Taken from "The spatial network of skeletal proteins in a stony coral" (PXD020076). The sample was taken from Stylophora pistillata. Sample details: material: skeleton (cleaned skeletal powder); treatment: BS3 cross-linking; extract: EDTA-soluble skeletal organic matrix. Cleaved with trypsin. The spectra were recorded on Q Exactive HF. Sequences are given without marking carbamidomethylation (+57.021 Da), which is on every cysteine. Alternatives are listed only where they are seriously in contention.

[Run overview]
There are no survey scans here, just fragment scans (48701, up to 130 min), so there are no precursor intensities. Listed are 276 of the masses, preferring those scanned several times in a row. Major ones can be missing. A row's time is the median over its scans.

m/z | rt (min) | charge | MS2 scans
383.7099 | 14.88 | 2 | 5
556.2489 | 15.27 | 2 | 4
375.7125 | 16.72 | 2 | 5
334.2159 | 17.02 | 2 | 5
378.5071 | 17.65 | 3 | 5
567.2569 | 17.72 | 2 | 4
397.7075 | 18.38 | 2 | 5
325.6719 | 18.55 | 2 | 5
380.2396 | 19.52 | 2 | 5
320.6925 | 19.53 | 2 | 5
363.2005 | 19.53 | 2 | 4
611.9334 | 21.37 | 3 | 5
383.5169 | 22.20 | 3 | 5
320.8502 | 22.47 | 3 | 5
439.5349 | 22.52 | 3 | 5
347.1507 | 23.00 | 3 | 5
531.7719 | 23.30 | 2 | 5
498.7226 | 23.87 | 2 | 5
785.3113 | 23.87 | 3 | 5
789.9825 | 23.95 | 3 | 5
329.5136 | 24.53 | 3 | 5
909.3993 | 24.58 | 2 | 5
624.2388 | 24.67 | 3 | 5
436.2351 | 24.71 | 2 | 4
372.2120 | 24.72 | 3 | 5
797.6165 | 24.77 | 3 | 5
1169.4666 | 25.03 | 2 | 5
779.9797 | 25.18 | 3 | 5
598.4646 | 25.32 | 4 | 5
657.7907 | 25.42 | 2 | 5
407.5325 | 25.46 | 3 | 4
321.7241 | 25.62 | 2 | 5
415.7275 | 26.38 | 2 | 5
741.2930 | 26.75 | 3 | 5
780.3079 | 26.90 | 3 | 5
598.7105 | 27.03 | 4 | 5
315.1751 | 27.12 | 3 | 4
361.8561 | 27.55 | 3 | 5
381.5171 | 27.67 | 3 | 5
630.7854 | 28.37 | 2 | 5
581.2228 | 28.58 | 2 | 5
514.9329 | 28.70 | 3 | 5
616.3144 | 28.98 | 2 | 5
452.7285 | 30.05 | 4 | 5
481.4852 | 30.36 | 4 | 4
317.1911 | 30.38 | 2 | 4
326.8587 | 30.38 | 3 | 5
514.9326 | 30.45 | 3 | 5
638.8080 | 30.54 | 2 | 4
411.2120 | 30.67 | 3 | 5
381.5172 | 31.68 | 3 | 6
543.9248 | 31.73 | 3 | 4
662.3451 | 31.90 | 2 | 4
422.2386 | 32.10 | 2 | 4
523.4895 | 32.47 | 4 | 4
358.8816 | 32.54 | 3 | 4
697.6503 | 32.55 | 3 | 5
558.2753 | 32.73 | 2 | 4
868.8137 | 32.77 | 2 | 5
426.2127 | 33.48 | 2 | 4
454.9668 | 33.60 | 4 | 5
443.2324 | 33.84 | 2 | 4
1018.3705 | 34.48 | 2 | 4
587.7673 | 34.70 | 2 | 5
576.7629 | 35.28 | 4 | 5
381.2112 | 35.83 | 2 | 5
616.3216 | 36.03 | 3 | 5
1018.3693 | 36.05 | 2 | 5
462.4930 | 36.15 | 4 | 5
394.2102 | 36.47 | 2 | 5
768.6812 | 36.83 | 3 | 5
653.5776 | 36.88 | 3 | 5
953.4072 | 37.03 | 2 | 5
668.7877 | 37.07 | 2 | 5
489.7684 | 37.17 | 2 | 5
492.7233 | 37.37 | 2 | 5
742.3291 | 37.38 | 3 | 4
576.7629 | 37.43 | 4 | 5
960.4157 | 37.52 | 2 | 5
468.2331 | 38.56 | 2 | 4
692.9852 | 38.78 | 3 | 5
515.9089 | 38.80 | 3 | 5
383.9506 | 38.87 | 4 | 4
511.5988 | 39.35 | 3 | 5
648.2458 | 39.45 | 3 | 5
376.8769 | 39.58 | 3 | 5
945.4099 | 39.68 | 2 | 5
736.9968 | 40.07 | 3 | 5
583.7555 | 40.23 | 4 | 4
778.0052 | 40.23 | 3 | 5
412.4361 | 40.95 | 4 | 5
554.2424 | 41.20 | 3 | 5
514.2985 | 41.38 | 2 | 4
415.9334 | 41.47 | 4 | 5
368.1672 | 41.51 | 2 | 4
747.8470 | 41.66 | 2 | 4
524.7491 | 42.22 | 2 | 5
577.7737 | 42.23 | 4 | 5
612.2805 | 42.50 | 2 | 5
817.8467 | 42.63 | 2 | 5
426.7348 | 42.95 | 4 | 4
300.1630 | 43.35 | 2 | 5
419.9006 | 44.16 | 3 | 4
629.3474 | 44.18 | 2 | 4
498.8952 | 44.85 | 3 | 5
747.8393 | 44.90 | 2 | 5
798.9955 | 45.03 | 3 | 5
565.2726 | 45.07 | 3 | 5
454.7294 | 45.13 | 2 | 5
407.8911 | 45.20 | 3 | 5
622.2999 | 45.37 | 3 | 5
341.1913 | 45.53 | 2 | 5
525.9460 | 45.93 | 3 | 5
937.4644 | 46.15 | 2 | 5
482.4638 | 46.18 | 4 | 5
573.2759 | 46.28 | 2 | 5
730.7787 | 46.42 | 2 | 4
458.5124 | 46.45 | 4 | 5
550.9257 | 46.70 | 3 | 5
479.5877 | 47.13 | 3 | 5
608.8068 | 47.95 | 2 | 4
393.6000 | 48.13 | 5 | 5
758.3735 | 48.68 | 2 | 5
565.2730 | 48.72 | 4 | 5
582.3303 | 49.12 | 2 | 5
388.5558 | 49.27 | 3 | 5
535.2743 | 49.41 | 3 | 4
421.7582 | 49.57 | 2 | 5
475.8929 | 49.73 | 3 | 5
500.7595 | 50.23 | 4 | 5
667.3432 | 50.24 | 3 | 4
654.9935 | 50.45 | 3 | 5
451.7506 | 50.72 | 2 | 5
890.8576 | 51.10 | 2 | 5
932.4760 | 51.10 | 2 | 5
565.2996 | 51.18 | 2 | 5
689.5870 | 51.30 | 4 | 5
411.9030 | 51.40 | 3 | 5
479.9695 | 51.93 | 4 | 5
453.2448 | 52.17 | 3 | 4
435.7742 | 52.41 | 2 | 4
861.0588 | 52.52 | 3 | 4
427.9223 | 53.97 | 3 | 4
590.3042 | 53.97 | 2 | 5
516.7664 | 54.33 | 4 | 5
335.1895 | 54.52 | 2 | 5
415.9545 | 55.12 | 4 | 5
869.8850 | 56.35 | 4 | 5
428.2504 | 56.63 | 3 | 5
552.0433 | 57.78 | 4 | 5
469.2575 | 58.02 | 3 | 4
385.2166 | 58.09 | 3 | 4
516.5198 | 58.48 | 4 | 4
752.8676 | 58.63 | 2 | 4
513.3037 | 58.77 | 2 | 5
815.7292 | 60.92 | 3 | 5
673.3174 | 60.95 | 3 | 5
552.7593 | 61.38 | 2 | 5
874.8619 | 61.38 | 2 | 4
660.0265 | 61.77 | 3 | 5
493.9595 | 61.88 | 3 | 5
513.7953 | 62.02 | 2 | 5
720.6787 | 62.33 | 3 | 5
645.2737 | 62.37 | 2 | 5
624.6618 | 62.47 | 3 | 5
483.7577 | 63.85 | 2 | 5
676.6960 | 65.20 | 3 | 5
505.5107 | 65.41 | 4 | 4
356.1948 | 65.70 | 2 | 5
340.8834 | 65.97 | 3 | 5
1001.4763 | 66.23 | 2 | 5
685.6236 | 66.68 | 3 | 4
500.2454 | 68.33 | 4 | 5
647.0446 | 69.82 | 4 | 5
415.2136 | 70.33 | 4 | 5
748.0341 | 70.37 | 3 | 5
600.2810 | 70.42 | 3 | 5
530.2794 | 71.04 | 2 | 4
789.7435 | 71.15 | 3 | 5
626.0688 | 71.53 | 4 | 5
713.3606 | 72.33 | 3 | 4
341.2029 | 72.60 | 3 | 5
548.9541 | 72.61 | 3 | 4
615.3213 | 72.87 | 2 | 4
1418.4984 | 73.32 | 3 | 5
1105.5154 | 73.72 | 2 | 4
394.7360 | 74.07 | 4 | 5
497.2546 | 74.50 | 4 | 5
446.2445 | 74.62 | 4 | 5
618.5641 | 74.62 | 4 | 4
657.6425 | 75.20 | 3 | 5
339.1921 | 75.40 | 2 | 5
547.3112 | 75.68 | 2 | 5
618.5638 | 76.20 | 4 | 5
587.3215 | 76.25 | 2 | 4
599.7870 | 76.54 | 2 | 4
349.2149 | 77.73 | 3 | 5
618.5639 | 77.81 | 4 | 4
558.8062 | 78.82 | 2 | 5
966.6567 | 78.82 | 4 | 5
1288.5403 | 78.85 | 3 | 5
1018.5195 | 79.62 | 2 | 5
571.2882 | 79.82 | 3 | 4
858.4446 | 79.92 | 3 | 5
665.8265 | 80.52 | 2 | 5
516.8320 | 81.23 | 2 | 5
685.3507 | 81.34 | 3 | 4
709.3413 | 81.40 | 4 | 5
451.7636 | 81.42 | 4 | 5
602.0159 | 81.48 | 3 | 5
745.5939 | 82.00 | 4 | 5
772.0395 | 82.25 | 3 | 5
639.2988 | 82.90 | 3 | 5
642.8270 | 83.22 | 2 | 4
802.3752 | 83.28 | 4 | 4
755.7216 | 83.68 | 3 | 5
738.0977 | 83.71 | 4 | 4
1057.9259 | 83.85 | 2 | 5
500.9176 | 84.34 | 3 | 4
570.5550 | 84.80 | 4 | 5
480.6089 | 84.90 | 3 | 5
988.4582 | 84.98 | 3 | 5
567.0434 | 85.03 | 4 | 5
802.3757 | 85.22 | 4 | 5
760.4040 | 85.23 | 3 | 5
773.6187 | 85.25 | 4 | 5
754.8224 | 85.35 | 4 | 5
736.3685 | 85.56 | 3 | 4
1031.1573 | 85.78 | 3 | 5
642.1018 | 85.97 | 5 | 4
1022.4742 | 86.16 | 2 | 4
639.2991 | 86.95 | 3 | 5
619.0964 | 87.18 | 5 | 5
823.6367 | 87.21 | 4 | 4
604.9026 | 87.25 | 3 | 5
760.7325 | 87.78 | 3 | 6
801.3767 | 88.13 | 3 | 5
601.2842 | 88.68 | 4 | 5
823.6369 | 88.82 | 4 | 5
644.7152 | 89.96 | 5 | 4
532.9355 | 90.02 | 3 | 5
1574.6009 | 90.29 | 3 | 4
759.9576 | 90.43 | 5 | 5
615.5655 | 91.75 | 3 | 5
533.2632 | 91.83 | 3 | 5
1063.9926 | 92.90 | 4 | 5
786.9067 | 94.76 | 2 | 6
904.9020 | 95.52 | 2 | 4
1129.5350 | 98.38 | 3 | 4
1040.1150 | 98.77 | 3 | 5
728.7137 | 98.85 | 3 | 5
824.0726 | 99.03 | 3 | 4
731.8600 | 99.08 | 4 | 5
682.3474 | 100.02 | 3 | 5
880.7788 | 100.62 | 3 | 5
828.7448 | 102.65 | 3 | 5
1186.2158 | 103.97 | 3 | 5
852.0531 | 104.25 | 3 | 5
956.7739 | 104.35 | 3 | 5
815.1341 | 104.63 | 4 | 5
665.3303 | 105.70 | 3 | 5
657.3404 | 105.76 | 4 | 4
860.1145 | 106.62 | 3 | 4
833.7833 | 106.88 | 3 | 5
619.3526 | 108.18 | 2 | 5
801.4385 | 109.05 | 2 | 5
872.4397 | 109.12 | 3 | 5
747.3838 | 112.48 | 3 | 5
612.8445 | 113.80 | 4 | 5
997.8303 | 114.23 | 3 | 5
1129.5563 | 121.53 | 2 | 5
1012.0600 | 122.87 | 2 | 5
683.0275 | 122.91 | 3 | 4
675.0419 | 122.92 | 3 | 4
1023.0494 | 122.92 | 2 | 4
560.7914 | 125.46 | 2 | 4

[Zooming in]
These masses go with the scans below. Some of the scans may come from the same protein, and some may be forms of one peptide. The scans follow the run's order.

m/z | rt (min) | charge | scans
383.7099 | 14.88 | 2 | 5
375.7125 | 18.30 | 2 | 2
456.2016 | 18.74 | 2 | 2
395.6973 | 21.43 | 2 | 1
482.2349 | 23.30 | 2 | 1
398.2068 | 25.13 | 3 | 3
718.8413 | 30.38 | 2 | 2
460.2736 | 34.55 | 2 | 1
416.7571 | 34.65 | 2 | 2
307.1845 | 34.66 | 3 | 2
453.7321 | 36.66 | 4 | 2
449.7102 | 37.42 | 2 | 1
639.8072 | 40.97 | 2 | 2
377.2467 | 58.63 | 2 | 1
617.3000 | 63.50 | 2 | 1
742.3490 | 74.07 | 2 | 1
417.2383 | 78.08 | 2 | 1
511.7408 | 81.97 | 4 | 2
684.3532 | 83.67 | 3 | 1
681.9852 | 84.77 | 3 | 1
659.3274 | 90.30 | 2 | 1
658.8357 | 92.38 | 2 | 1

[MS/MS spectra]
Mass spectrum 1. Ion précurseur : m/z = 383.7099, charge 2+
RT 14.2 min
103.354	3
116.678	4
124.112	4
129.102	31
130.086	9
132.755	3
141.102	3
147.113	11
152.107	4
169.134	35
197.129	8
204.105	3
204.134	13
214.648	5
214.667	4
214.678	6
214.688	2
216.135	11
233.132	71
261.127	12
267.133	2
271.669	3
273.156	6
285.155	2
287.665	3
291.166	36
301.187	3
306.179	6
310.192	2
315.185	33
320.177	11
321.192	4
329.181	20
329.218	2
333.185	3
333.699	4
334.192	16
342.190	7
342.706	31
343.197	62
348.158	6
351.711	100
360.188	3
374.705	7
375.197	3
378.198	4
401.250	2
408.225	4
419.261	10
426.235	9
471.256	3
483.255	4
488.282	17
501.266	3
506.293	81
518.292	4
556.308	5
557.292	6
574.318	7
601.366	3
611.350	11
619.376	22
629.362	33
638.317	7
Likeliest peptide: M[Oxidation]LSKSGK, probability 0.99
From: Uncharacterized protein (AWC38_SpisGene4534, A0A2B4SQ90)
Peak labels:
351.711: prec-CH4SO^2+
506.293: y5
233.132: a2
291.166: y3
129.102: y1-H2O
619.376: y6
488.282: y5-H2O
204.134: y2
261.127: b2
147.113: y1
419.261: y4
130.086: y1-NH3
197.129: b2-CH4SO
374.705: prec-H2O^2+
348.158: b3
273.156: y3-H2O
556.308: b6-CH4SO
601.366: y6-H2O
301.187: y6-H2O^2+
360.188: internal-SKSG
375.197: prec-NH3^2+
401.250: y4-H2O
329.218: internal-LSK
310.192: y6^2+

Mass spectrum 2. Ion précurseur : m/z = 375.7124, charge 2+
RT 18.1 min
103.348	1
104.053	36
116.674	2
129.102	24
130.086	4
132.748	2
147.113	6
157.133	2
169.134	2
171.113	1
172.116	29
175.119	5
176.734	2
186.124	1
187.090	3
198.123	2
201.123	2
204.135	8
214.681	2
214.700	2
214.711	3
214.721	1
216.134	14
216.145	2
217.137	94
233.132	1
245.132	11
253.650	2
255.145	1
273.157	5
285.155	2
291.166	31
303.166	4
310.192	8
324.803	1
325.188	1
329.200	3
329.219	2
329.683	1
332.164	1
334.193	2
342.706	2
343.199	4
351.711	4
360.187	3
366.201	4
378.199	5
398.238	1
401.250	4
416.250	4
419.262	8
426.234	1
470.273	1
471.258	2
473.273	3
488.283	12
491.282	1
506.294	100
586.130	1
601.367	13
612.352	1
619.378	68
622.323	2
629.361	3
Against scan 1, the neutral mass is about 16.00 Da lighter. The peaks in common include scan 1's y1, y2, y3, y4, y5, y6 and y6^2+. Moved by the same mass: that scan's b2 to 245.132, b3 to 332.164.
Likeliest peptide: MLSKSGK, probability 0.98
From: Uncharacterized protein (AWC38_SpisGene4534, A0A2B4SQ90)
Peak labels:
506.294: y5
217.137: a2
619.378: y6
104.053: imm M
291.166: y3
129.102: y1-H2O
216.134: internal-SK
601.367: y6-H2O
488.283: y5-H2O
245.132: b2
310.192: y6^2+
419.262: y4
204.135: y2
147.113: y1
273.157: y3-H2O
416.250: internal-LSKS
303.166: internal-SKS
130.086: y1-NH3
401.250: y4-H2O
360.187: internal-SKSG
285.155: internal-SKS-H2O
198.123: internal-SK-H2O
329.219: internal-LSK
201.123: internal-LS
253.650: y5^2+
332.164: b3
186.124: y2-H2O

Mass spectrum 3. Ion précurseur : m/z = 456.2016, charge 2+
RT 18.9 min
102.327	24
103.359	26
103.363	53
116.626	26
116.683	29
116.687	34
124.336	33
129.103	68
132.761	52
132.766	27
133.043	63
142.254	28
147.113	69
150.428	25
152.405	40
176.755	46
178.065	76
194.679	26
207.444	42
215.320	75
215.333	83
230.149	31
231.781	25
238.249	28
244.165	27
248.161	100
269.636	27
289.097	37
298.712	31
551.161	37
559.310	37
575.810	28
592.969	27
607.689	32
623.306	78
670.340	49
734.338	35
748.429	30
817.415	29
Likeliest peptide: CQDM[Oxidation]ITK, probability 0.95
From: Transferrin-like domain-containing protein (M1RYK5)
Peak labels:
248.161: y2
623.306: y5
147.113: y1
129.103: y1-H2O
133.043: a1
551.161: b4
559.310: y5-CH4SO
289.097: b2
734.338: y6-NH3
230.149: y2-H2O

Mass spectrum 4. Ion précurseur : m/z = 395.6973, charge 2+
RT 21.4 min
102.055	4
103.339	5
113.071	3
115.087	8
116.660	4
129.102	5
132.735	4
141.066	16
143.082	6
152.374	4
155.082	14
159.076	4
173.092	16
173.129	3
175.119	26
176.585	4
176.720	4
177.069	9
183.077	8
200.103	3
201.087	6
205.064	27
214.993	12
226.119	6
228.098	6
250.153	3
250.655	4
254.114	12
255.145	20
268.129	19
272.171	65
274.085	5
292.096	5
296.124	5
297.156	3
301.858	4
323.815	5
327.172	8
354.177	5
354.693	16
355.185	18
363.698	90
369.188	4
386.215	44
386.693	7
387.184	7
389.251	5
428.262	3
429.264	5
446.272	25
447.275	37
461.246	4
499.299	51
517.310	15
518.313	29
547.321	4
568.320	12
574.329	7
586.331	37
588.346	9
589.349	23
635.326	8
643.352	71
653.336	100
Likeliest peptide: M[Oxidation]GSLNPR, probability 0.99
From: a variant or close relative of Transferrin-like domain-containing protein (M1RYK5)
Peak labels:
363.698: prec-CH4SO^2+
643.352: y6
272.171: y2
499.299: y4
386.215: y3
586.331: y5
205.064: b2
175.119: y1
255.145: y2-NH3
141.066: b2-CH4SO
568.320: y5-H2O
177.069: a2
387.184: prec-NH3^2+
386.693: prec-H2O^2+
228.098: b3-CH4SO
292.096: b3
274.085: b3-H2O
369.188: y3-NH3
250.153: y4^2+
Another precursor seems to contribute: EAAAGTIR, 2+, precursor 394.72. Ions: b2 201.087, y3 389.251, y4 446.272, y5 517.310, y6 588.346

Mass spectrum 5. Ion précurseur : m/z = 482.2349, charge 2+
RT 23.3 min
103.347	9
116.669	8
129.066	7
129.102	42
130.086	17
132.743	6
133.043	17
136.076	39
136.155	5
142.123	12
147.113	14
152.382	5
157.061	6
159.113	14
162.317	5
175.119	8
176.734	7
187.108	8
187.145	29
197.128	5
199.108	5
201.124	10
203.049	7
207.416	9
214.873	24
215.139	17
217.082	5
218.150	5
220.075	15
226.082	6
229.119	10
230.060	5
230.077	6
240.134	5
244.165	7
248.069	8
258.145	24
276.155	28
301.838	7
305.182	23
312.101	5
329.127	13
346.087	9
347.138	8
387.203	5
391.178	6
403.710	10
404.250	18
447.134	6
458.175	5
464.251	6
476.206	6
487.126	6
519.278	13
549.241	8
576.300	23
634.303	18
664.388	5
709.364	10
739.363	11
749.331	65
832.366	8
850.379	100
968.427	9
Likeliest peptide: ITDDDVSAK, probability 0.99
From: Uncharacterized protein (AWC38_SpisGene4534, A0A2B4SQ90)
Peak labels:
850.379: y8
749.331: y7
129.102: y1-H2O
187.145: a2
258.145: internal-VSA
305.182: y3
404.250: y4
634.303: y6
215.139: b2
130.086: y1-NH3
147.113: y1
519.278: y5
201.124: y2-NH3
346.087: internal-DDD
832.366: y8-H2O
447.134: internal-TDDD
218.150: y2
240.134: internal-VSA-H2O
197.128: b2-H2O

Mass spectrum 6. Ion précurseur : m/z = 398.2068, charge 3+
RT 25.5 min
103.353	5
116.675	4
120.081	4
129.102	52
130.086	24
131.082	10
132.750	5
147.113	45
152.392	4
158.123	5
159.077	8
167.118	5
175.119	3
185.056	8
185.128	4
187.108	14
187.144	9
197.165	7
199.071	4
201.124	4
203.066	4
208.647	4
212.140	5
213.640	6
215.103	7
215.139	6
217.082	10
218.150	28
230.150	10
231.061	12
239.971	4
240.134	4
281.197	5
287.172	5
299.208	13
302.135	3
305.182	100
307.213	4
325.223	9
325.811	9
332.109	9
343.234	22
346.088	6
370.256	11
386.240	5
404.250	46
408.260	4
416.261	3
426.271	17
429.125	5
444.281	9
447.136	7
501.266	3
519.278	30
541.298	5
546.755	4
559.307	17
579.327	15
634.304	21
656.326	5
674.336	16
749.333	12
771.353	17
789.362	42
Relative to scan 5, this peptide measures about 229.14 Da heavier. Recurring here: scan 5's y1, y2, y3, y4, y5, y6 and y7. Shifted by that mass: scan 5's b2 to 444.281 (b4 here).
Likeliest peptide: KTITDDDVSAK, probability 0.99
From: Uncharacterized protein (AWC38_SpisGene4534, A0A2B4SQ90)
Peak labels:
305.182: y3
129.102: y1-H2O
404.250: y4
147.113: y1
789.362: b7
519.278: y5
218.150: y2
130.086: y1-NH3
343.234: b3
634.304: y6
426.271: b4-H2O
559.307: b5
771.353: b7-H2O
674.336: b6
187.108: internal-VS
231.061: internal-DD
749.333: y7
131.082: internal-SA-CO
217.082: internal-TD
230.150: b2
325.223: b3-H2O
332.109: internal-TDD
444.281: b4
187.144: internal-TI-CO
159.077: internal-SA
447.136: internal-TDDD
215.103: internal-DV
215.139: internal-TI
213.640: b4-H2O^2+
346.088: internal-DDD
386.240: y4-H2O
656.326: b6-H2O
212.140: b2-H2O
287.172: y3-H2O
541.298: b5-H2O
199.071: internal-TD-H2O
203.066: internal-DD-CO
201.124: y2-NH3
501.266: y5-H2O
302.135: internal-DVS

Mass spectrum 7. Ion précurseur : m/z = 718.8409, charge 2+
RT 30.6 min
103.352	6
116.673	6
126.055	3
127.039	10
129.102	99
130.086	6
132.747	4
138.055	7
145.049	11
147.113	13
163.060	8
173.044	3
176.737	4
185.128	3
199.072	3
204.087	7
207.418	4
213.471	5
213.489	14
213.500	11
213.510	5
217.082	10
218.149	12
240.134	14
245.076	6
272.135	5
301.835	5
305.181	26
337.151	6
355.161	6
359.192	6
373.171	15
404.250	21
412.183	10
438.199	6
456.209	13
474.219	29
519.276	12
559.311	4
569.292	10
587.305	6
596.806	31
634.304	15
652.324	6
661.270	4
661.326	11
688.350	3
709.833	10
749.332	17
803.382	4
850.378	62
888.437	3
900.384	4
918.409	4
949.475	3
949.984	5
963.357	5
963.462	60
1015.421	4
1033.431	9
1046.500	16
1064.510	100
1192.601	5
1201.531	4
Against scan 6, the neutral mass is about 244.07 Da heavier. Shared peaks include that scan's y1, y2, y3, y4, y5, y6 and y7. Shifted by that mass: that scan's b2 to 474.219 (b4 here), b3 to 587.305 (b5 here), b4 to 688.350 (b6 here), b5 to 803.382 (b7 here), b6 to 918.409 (b8 here).
Likeliest peptide: DEKTITDDDVSAK, probability 0.99
From: Uncharacterized protein (AWC38_SpisGene4534, A0A2B4SQ90)
Peak labels:
1064.510: y10
129.102: y1-H2O
850.378: y8
963.462: y9
596.806: y11^2+
474.219: b4
305.181: y3
404.250: y4
749.332: y7
1046.500: y10-H2O
634.304: y6
373.171: b3
147.113: y1
456.209: b4-H2O
218.149: y2
519.276: y5
661.326: y12^2+
217.082: a2
569.292: b5-H2O
709.833: prec-H2O^2+
1033.431: b9
652.324: y12-H2O^2+
587.305: b5
355.161: b3-H2O
359.192: internal-EKT
245.076: b2
130.086: y1-NH3
1192.601: y11
918.409: b8
1015.421: b9-H2O
559.311: a5
803.382: b7
688.350: b6

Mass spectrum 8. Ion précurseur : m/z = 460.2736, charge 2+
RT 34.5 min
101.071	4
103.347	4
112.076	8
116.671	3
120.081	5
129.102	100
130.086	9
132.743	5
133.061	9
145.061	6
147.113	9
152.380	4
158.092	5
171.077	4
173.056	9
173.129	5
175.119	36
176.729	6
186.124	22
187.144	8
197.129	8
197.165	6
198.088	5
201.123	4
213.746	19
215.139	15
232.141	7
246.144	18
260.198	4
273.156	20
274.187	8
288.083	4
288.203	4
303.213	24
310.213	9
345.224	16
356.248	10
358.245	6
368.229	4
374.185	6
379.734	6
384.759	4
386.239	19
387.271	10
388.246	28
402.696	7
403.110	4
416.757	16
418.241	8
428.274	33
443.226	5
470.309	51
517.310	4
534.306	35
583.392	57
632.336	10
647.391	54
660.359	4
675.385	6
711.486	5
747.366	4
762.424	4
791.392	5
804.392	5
Likeliest peptide: SGKIM[Oxidation]IVR, probability 0.99
From: Uncharacterized protein (AWC38_SpisGene4534, A0A2B4SQ90)
Peak labels:
583.392: y5-CH4SO
647.391: y5
470.309: y4-CH4SO
175.119: y1
534.306: y4
428.274: prec-CH4SO^2+
388.246: y6^2+
273.156: b3
386.239: b4
416.757: y7^2+
387.271: y3
356.248: y6-CH4SO^2+
274.187: y2
358.245: a4
145.061: b2
379.734: y6-NH3^2+
711.486: y6-CH4SO
158.092: y1-NH3
384.759: y7-CH4SO^2+
368.229: b4-H2O

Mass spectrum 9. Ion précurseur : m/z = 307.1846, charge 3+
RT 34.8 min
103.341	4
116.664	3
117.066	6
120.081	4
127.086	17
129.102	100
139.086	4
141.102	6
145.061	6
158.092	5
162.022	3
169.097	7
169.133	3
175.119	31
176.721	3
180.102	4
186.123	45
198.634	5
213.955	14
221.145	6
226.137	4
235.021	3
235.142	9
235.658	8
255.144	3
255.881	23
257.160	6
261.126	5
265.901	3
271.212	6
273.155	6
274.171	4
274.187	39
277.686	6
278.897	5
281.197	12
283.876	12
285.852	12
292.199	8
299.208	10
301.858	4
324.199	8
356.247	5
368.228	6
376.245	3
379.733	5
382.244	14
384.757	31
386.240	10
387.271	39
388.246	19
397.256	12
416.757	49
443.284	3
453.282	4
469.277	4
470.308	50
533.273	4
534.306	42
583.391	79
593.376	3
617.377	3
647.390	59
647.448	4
The same neutral mass as scan 8, in a different charge state and at about the same time. Shared peaks include scan 8's b4, y1, y2, y3, y4, y5, y6^2+ and y7^2+.
Likeliest peptide: SGKIM[Oxidation]IVR, probability 0.99
From: Uncharacterized protein (AWC38_SpisGene4534, A0A2B4SQ90)
Peak labels:
583.391: y5-CH4SO
647.390: y5
470.308: y4-CH4SO
416.757: y7^2+
534.306: y4
387.271: y3
274.187: y2
384.757: y7-CH4SO^2+
175.119: y1
388.246: y6^2+
285.852: prec-CH4SO^3+
386.240: b4
299.208: internal-GKI
324.199: y5^2+
292.199: y5-CH4SO^2+
368.228: b4-H2O
145.061: b2
117.066: a2
273.155: b3
257.160: y2-NH3
158.092: y1-NH3
356.247: y6-CH4SO^2+
379.733: y6-NH3^2+
533.273: b5
469.277: b5-CH4SO
255.144: b3-H2O

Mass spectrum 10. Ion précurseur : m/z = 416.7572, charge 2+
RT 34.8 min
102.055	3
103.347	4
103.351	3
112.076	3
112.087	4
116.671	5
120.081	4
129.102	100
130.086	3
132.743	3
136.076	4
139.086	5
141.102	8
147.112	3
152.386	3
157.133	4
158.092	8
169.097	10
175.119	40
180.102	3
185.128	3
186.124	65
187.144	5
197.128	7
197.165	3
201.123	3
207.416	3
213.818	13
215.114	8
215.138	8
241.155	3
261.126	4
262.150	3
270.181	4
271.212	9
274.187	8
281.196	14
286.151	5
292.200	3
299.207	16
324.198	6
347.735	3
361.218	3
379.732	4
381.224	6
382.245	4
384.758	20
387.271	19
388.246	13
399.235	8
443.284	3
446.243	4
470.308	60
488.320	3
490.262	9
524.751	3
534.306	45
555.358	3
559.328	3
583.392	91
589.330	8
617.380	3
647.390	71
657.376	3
Relative to scan 9, the neutral mass is about 87.03 Da lighter. Shared peaks include that scan's y1, y2, y3, y4, y5, y5^2+ and y6^2+. Moved by the same mass: scan 9's b3 to 186.124 (b2 here), b4 to 299.207 (b3 here), b5 to 446.243 (b4 here).
Likeliest peptide: GKIM[Oxidation]IVR, probability 0.99
From: Uncharacterized protein (AWC38_SpisGene4534, A0A2B4SQ90)
Peak labels:
583.392: y5-CH4SO
647.390: y5
186.124: b2
470.308: y4-CH4SO
534.306: y4
175.119: y1
384.758: prec-CH4SO^2+
387.271: y3
299.207: b3
281.196: b3-H2O
388.246: y6^2+
169.097: b2-NH3
271.212: a3
215.114: b4-NH3^2+
158.092: y1-NH3
274.187: y2
324.198: y5^2+
261.126: internal-IM[Oxidation]
446.243: b4
112.087: imm R-NH3
379.732: y6-NH3^2+
382.245: b4-CH4SO
292.200: y5-CH4SO^2+
559.328: b5

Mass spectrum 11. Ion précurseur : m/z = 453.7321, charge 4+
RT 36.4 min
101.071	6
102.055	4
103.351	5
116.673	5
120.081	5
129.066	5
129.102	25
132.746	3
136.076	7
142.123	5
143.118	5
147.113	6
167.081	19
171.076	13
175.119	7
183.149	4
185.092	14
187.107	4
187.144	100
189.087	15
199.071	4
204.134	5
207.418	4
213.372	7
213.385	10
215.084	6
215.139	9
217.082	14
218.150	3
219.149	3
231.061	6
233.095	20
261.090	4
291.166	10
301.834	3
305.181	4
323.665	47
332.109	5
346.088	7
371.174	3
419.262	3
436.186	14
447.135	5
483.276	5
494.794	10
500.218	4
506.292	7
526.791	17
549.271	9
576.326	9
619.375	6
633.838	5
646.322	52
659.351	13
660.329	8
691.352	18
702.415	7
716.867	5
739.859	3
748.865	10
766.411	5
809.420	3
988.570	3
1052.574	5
Relative to scan 1, this peptide measures about 1045.49 Da heavier. Recurring here: that scan's y1, y2, y3, y4, y5 and y6.
Likeliest peptide: TITDDDVSAKM[Oxidation]LSKSGK, probability 0.99
From: Uncharacterized protein (AWC38_SpisGene4534, A0A2B4SQ90)
Peak labels:
187.144: a2
129.102: y1-H2O
691.352: y13^2+
526.791: y10^2+
659.351: y13-CH4SO^2+
748.865: y14^2+
494.794: y10-CH4SO^2+
291.166: y3
215.139: b2
576.326: y11^2+
346.088: internal-DDD
506.292: y5
702.415: y7-CH4SO
147.113: y1
619.375: y6
633.838: y12^2+
766.411: y7
716.867: y14-CH4SO^2+
1052.574: y10
332.109: internal-TDD
204.134: y2
483.276: y9^2+
447.135: internal-TDDD
187.107: y2-NH3
988.570: y10-CH4SO
419.262: y4
739.859: y14-H2O^2+

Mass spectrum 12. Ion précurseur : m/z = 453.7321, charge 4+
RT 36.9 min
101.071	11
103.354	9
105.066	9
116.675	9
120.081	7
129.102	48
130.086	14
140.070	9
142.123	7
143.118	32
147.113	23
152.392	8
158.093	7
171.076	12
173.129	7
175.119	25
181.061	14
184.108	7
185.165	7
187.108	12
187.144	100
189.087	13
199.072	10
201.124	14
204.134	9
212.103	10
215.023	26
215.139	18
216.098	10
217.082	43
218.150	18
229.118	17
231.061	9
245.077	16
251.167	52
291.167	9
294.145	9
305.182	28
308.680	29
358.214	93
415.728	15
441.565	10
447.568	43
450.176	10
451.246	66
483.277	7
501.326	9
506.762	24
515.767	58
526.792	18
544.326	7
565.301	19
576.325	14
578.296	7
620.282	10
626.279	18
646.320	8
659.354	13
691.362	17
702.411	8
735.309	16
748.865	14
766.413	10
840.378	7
The same precursor as scan 11 and at about the same time. The peaks in common include scan 11's y1, y2, y3, y7, y9^2+, y10^2+, y11^2+ and y14^2+.
Likeliest peptide: TITDDDVSAKM[Oxidation]LSKSGK, probability 0.99
From: Uncharacterized protein (AWC38_SpisGene4534, A0A2B4SQ90)
Peak labels:
187.144: a2
129.102: y1-H2O
147.113: y1
215.139: b2
526.792: y10^2+
130.086: y1-NH3
576.325: y11^2+
748.865: y14^2+
187.108: y2-NH3
766.413: y7
291.167: y3
204.134: y2
702.411: y7-CH4SO
483.277: y9^2+
544.326: y11-CH4SO^2+

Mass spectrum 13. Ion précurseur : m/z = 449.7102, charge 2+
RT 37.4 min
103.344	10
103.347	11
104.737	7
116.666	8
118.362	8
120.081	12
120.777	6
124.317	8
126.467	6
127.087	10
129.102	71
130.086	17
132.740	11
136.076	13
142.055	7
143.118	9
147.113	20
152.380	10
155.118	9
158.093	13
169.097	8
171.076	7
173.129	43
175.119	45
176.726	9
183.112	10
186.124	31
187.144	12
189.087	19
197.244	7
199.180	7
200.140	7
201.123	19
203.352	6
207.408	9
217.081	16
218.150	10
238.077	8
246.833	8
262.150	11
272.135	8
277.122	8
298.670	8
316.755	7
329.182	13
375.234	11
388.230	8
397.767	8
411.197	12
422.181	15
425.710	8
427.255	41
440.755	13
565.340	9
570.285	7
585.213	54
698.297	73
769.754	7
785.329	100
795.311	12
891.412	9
Likeliest peptide: LSLM[Dioxidation]CSR, probability 0.90
From: Transferrin-like domain-containing protein (M1RYK5)
Peak labels:
785.329: y6
698.297: y5
585.213: y4
175.119: y1
173.129: a2
201.123: b2
422.181: y3
158.093: y1-NH3
262.150: y2
183.112: b2-H2O

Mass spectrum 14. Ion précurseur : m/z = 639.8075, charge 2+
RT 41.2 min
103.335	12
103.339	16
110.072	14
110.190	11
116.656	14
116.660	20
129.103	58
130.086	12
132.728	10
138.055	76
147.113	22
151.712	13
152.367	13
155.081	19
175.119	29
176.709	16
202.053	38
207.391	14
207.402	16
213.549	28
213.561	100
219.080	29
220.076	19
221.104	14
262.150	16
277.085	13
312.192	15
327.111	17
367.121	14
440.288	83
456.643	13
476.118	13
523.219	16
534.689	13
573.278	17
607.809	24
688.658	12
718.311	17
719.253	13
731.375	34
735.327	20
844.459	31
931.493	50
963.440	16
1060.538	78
Likeliest peptide: AM[Oxidation]ESLM[Dioxidation]QPPVK, probability 0.90
From: Transferrin-like domain-containing protein (M1RYK5)
Peak labels:
440.288: y4
1060.538: y9
129.103: y1-H2O
931.493: y8
731.375: y6
844.459: y7
219.080: b2
607.809: prec-CH4SO^2+
147.113: y1
155.081: b2-CH4SO
130.086: y1-NH3

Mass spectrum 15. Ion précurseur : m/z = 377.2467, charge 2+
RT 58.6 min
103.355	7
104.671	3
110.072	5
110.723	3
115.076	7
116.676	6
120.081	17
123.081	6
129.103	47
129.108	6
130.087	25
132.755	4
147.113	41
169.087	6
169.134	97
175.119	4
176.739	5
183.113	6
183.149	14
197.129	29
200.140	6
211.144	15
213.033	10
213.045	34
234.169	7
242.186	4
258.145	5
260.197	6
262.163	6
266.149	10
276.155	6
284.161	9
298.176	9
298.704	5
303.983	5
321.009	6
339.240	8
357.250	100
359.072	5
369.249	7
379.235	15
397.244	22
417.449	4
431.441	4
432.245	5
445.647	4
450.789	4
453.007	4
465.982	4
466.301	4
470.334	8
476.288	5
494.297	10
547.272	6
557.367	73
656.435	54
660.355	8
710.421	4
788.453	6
Likeliest peptide: PVSLPLK, probability 0.99
From: Transferrin-like domain-containing protein (M1RYK5)
Peak labels:
357.250: y3
169.134: a2
557.367: y5
656.435: y6
129.103: y1-H2O
147.113: y1
197.129: b2
130.087: y1-NH3
397.244: b4
379.235: b4-H2O
211.144: internal-LP
183.149: internal-LP-CO
266.149: b3-H2O
494.297: b5
284.161: b3
298.176: internal-SLP
470.334: y4
339.240: y3-H2O
369.249: a4
260.197: y2
476.288: b5-H2O
466.301: a5
242.186: y2-H2O

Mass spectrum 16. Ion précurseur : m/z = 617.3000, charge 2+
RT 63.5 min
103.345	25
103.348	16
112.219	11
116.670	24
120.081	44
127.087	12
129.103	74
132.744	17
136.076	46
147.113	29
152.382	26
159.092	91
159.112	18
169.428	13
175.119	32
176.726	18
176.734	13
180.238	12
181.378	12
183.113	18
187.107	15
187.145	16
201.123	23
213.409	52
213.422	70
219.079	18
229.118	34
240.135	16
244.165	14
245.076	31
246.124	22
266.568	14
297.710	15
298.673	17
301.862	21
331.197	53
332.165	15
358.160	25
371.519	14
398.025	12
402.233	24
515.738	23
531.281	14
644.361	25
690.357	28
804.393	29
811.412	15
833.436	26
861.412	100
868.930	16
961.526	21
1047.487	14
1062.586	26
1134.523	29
Likeliest peptide: VSWGCIEAPSK, probability 0.99
From: Transferrin-like domain-containing protein (M1RYK5)
Peak labels:
861.412: y8
159.092: imm W
129.103: y1-H2O
331.197: y3
1134.523: y10
804.393: y7
147.113: y1
644.361: y6
402.233: y4
515.738: y9-NH3^2+
159.112: a2
187.107: b2
1047.487: y9
531.281: y5

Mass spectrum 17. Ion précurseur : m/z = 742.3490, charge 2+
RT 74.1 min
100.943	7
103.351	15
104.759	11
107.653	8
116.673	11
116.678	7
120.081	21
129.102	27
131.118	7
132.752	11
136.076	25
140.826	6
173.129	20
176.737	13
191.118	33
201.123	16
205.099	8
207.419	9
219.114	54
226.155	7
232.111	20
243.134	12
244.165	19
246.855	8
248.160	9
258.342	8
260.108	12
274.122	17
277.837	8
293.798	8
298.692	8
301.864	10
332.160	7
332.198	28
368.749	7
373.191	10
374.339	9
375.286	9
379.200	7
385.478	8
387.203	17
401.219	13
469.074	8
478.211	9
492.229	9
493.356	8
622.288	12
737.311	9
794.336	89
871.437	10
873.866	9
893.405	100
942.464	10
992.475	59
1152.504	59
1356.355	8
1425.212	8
Likeliest peptide: AFICVVGDDQMTK, probability 0.99
From: Transferrin-like domain-containing protein (M1RYK5)
Peak labels:
893.405: y8
794.336: y7
992.475: y9
1152.504: y10
219.114: b2
191.118: a2
332.198: b3
129.102: y1-H2O
120.081: imm F
232.111: internal-CV-CO
274.122: internal-IC
622.288: y5
260.108: internal-CV
373.191: internal-ICV
737.311: y6
248.160: y2
492.229: b4
379.200: y3

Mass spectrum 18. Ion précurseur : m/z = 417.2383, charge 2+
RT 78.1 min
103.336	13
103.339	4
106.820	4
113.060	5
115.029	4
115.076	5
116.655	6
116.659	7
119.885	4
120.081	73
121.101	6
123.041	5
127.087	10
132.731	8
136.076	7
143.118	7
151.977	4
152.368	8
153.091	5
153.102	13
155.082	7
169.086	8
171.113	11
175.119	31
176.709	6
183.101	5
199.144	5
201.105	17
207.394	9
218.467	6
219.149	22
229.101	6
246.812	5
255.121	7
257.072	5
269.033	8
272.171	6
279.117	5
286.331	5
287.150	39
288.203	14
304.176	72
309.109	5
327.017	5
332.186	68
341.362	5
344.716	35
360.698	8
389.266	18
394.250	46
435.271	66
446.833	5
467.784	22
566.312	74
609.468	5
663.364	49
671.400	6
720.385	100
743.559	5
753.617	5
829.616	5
Likeliest peptide: LGPMFLR, probability 0.99
From: Transferrin-like domain-containing protein (M1RYK5)
Peak labels:
720.385: y6
566.312: y4
120.081: imm F
332.186: y5^2+
435.271: y3
663.364: y5
175.119: y1
201.105: internal-PM-CO
288.203: y2
153.102: b2-H2O
171.113: b2
127.087: internal-GP-CO
360.698: y6^2+
143.118: a2
155.082: internal-GP
229.101: internal-PM
279.117: internal-MF

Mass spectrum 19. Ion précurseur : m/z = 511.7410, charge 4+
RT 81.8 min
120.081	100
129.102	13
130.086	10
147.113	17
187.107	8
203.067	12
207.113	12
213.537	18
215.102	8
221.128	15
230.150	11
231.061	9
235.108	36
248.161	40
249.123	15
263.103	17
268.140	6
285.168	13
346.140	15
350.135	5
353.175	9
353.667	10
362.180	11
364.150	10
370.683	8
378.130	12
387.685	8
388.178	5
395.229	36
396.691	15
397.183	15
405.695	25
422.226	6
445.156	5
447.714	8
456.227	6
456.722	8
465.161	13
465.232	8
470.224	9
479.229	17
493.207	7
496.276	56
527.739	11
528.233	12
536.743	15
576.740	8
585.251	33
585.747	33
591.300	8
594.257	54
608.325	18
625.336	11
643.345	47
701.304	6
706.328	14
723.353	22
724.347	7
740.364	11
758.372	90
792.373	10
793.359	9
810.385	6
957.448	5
Likeliest peptide: QRHSVDSFDDVDFTFTK, probability 0.99
From: Uncharacterized protein (AWC38_SpisGene4534, A0A2B4SQ90)
Peak labels:
120.081: imm F
758.372: y6
496.276: y4
594.257: b10^2+
643.345: y5
248.161: y2
395.229: y3
235.108: internal-SF
585.747: b10-NH3^2+
585.251: b10-H2O^2+
405.695: b7^2+
723.353: b6
608.325: b5
147.113: y1
479.229: b8^2+
263.103: internal-FD
536.743: b9^2+
221.128: internal-FT-CO
249.123: internal-FT
396.691: b7-H2O^2+
346.140: internal-DFT-H2O
397.183: b7-NH3^2+
706.328: b6-NH3
465.161: internal-DSFD
285.168: b2
129.102: y1-H2O
378.130: internal-FDD
528.233: b9-NH3^2+
203.067: internal-DS
207.113: internal-SF-CO
740.364: y6-H2O
362.180: b6^2+
230.150: y2-H2O
527.739: b9-H2O^2+
625.336: y5-H2O
364.150: internal-DFT
130.086: y1-NH3
792.373: b7-H2O
353.667: b6-NH3^2+
231.061: internal-DD
353.175: b6-H2O^2+
793.359: b7-NH3
470.224: b8-H2O^2+
187.107: internal-SV
591.300: b5-NH3
370.683: y6-H2O^2+
215.102: internal-VD
268.140: b2-NH3
810.385: b7
422.226: b3
701.304: b12^2+
957.448: b8
445.156: internal-DDVD
350.135: internal-DSF

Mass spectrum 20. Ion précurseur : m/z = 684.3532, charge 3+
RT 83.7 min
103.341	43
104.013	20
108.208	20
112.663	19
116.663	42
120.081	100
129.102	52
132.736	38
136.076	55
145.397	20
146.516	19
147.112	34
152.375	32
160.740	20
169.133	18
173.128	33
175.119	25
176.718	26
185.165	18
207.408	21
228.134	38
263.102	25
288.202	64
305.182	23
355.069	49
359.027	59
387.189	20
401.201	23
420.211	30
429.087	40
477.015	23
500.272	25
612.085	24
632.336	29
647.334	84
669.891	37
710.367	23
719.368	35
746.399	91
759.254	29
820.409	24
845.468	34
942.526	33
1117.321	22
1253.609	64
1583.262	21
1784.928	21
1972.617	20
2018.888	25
Likeliest peptide: unknown

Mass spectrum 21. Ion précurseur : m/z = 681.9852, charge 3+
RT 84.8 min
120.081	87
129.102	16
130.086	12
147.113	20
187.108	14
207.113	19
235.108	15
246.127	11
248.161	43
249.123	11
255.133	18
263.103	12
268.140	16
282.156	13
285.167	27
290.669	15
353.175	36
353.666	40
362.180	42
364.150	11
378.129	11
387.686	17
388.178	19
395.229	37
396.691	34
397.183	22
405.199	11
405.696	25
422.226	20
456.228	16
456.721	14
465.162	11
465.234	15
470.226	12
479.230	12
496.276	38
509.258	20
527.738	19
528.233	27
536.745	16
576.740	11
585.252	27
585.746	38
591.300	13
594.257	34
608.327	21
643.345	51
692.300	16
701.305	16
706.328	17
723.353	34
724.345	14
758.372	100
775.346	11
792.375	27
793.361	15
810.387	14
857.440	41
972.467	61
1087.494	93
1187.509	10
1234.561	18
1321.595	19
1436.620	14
Same neutral mass as scan 19, in a different charge state, but 3 min later. The peaks in common include that scan's b10^2+, b12^2+, y1, y2, y3, y4, y5 and y6.
Likeliest peptide: QRHSVDSFDDVDFTFTK, probability 0.99
From: Uncharacterized protein (AWC38_SpisGene4534, A0A2B4SQ90)
Peak labels:
758.372: y6
1087.494: y9
120.081: imm F
972.467: y8
643.345: y5
248.161: y2
362.180: b6^2+
857.440: y7
353.666: b6-NH3^2+
585.746: b10-NH3^2+
496.276: y4
395.229: y3
353.175: b6-H2O^2+
396.691: b7-H2O^2+
594.257: b10^2+
723.353: b6
585.252: b10-H2O^2+
792.375: b7-H2O
285.167: b2
528.233: b9-NH3^2+
405.696: b7^2+
397.183: b7-NH3^2+
608.327: b5
509.258: b4
147.113: y1
422.226: b3
1321.595: y11
527.738: b9-H2O^2+
207.113: internal-SF-CO
1234.561: y10
255.133: b4^2+
706.328: b6-NH3
129.102: y1-H2O
701.305: b12^2+
268.140: b2-NH3
692.300: b12-H2O^2+
536.745: b9^2+
793.361: b7-NH3
235.108: internal-SF
810.387: b7
187.108: internal-SV
1436.620: y12
591.300: b5-NH3
263.103: internal-FD
130.086: y1-NH3
479.230: b8^2+
470.226: b8-H2O^2+
246.127: b4-H2O^2+
249.123: internal-FT
465.162: internal-DSFD
364.150: internal-DFT
378.129: internal-FDD
405.199: b3-NH3
1187.509: b10

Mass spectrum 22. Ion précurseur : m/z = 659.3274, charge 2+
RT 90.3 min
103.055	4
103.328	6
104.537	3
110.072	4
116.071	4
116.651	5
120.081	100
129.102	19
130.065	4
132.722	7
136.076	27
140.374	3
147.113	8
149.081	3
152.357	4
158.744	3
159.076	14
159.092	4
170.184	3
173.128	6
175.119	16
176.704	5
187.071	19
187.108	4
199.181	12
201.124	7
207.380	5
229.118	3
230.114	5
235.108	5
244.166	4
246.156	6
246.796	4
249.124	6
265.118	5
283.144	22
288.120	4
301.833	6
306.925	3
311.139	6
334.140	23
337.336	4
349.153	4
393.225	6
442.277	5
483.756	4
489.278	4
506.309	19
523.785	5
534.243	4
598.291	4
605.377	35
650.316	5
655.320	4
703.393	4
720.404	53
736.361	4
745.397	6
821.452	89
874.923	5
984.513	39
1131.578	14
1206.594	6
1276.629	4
Likeliest peptide: GEFYTN[Deamidated]VLFAR, probability 0.99
From: Transferrin-like domain-containing protein (M1RYK5)
Peak labels:
120.081: imm F
821.452: y7
720.404: y6
984.513: y8
605.377: y5
136.076: imm Y
334.140: b3
283.144: internal-FY-CO
506.309: y4
187.071: b2
175.119: y1
159.076: a2
1131.578: y9
393.225: y3
246.156: y2
311.139: internal-FY
265.118: internal-YT
650.316: prec-H2O^2+
489.278: y4-NH3
483.756: y8-H2O^2+

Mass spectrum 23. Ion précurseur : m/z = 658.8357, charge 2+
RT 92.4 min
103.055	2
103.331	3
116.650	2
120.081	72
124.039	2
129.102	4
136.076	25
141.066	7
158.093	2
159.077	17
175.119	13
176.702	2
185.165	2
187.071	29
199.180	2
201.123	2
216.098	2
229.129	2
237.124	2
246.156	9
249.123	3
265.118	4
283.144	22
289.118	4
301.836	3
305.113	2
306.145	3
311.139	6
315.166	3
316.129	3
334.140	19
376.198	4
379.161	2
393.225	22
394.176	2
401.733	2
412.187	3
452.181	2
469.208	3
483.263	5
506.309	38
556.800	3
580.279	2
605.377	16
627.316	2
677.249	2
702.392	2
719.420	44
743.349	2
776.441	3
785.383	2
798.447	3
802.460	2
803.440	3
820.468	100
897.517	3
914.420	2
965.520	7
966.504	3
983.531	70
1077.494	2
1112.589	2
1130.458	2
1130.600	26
Relative to scan 22, this peptide measures about 0.98 Da lighter. Recurring here: scan 22's b2, b3, y1, y2, y3, y4 and y5. Moved by the same mass: scan 22's y6 to 719.420, y7 to 820.468, y8 to 983.531, y9 to 1130.600.
Likeliest peptide: GEFYTNVLFAR, probability 0.99
From: Transferrin-like domain-containing protein (M1RYK5)
Peak labels:
820.468: y7
120.081: imm F
983.531: y8
719.420: y6
506.309: y4
187.071: b2
1130.600: y9
136.076: imm Y
283.144: internal-FY-CO
393.225: y3
334.140: b3
159.077: a2
605.377: y5
175.119: y1
246.156: y2
965.520: y8-H2O
311.139: internal-FY
483.263: y8-H2O^2+
265.118: internal-YT
376.198: y3-NH3
412.187: internal-FYT
315.166: internal-TNV
556.800: y9-H2O^2+
803.440: y7-NH3
966.504: y8-NH3
316.129: b3-H2O
306.145: a3
1112.589: y9-H2O
237.124: internal-YT-CO
229.129: y2-NH3
802.460: y7-H2O
702.392: y6-NH3
158.093: y1-NH3
379.161: internal-YTN
394.176: internal-FYT-H2O
401.733: y7-H2O^2+
216.098: internal-TN

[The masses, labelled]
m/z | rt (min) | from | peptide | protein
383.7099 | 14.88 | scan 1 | M[Oxidation]LSKSGK | Uncharacterized protein (A0A2B4SQ90)
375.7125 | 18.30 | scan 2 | MLSKSGK | Uncharacterized protein (A0A2B4SQ90)
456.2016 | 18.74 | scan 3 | CQDM[Oxidation]ITK | Transferrin-like domain-containing protein (M1RYK5)
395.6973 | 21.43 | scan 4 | M[Oxidation]GSLNPR | a variant or close relative of Transferrin-like domain-containing protein (M1RYK5)
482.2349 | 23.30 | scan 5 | ITDDDVSAK | Uncharacterized protein (A0A2B4SQ90)
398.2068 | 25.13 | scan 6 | KTITDDDVSAK | Uncharacterized protein (A0A2B4SQ90)
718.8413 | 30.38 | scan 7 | DEKTITDDDVSAK | Uncharacterized protein (A0A2B4SQ90)
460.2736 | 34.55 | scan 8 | SGKIM[Oxidation]IVR | Uncharacterized protein (A0A2B4SQ90)
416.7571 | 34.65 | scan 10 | GKIM[Oxidation]IVR | Uncharacterized protein (A0A2B4SQ90)
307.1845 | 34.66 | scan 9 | SGKIM[Oxidation]IVR | Uncharacterized protein (A0A2B4SQ90)
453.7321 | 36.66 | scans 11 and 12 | TITDDDVSAKM[Oxidation]LSKSGK | Uncharacterized protein (A0A2B4SQ90)
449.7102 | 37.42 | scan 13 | LSLM[Dioxidation]CSR | Transferrin-like domain-containing protein (M1RYK5)
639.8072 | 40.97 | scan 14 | AM[Oxidation]ESLM[Dioxidation]QPPVK | Transferrin-like domain-containing protein (M1RYK5)
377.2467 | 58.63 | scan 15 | PVSLPLK | Transferrin-like domain-containing protein (M1RYK5)
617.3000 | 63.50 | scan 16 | VSWGCIEAPSK | Transferrin-like domain-containing protein (M1RYK5)
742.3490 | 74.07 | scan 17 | AFICVVGDDQMTK | Transferrin-like domain-containing protein (M1RYK5)
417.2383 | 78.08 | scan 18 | LGPMFLR | Transferrin-like domain-containing protein (M1RYK5)
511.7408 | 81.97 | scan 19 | QRHSVDSFDDVDFTFTK | Uncharacterized protein (A0A2B4SQ90)
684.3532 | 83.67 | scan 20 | unknown | -
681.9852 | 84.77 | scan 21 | QRHSVDSFDDVDFTFTK | Uncharacterized protein (A0A2B4SQ90)
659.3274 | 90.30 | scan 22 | GEFYTN[Deamidated]VLFAR | Transferrin-like domain-containing protein (M1RYK5)
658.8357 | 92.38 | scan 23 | GEFYTNVLFAR | Transferrin-like domain-containing protein (M1RYK5)

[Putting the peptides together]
- Scans 1, 2, 5, 6, 7, 8, 9, 10, 11, 12, 19 and 21: 8 peptides of Uncharacterized protein (AWC38_SpisGene4534, A0A2B4SQ90). These scans cover residues 34-58 and 120-136 of its 363 residues.
- Scans 3, 4, 13, 14, 15, 16, 17, 18, 22 and 23: 9 peptides of Transferrin-like domain-containing protein (M1RYK5) or of its close relatives.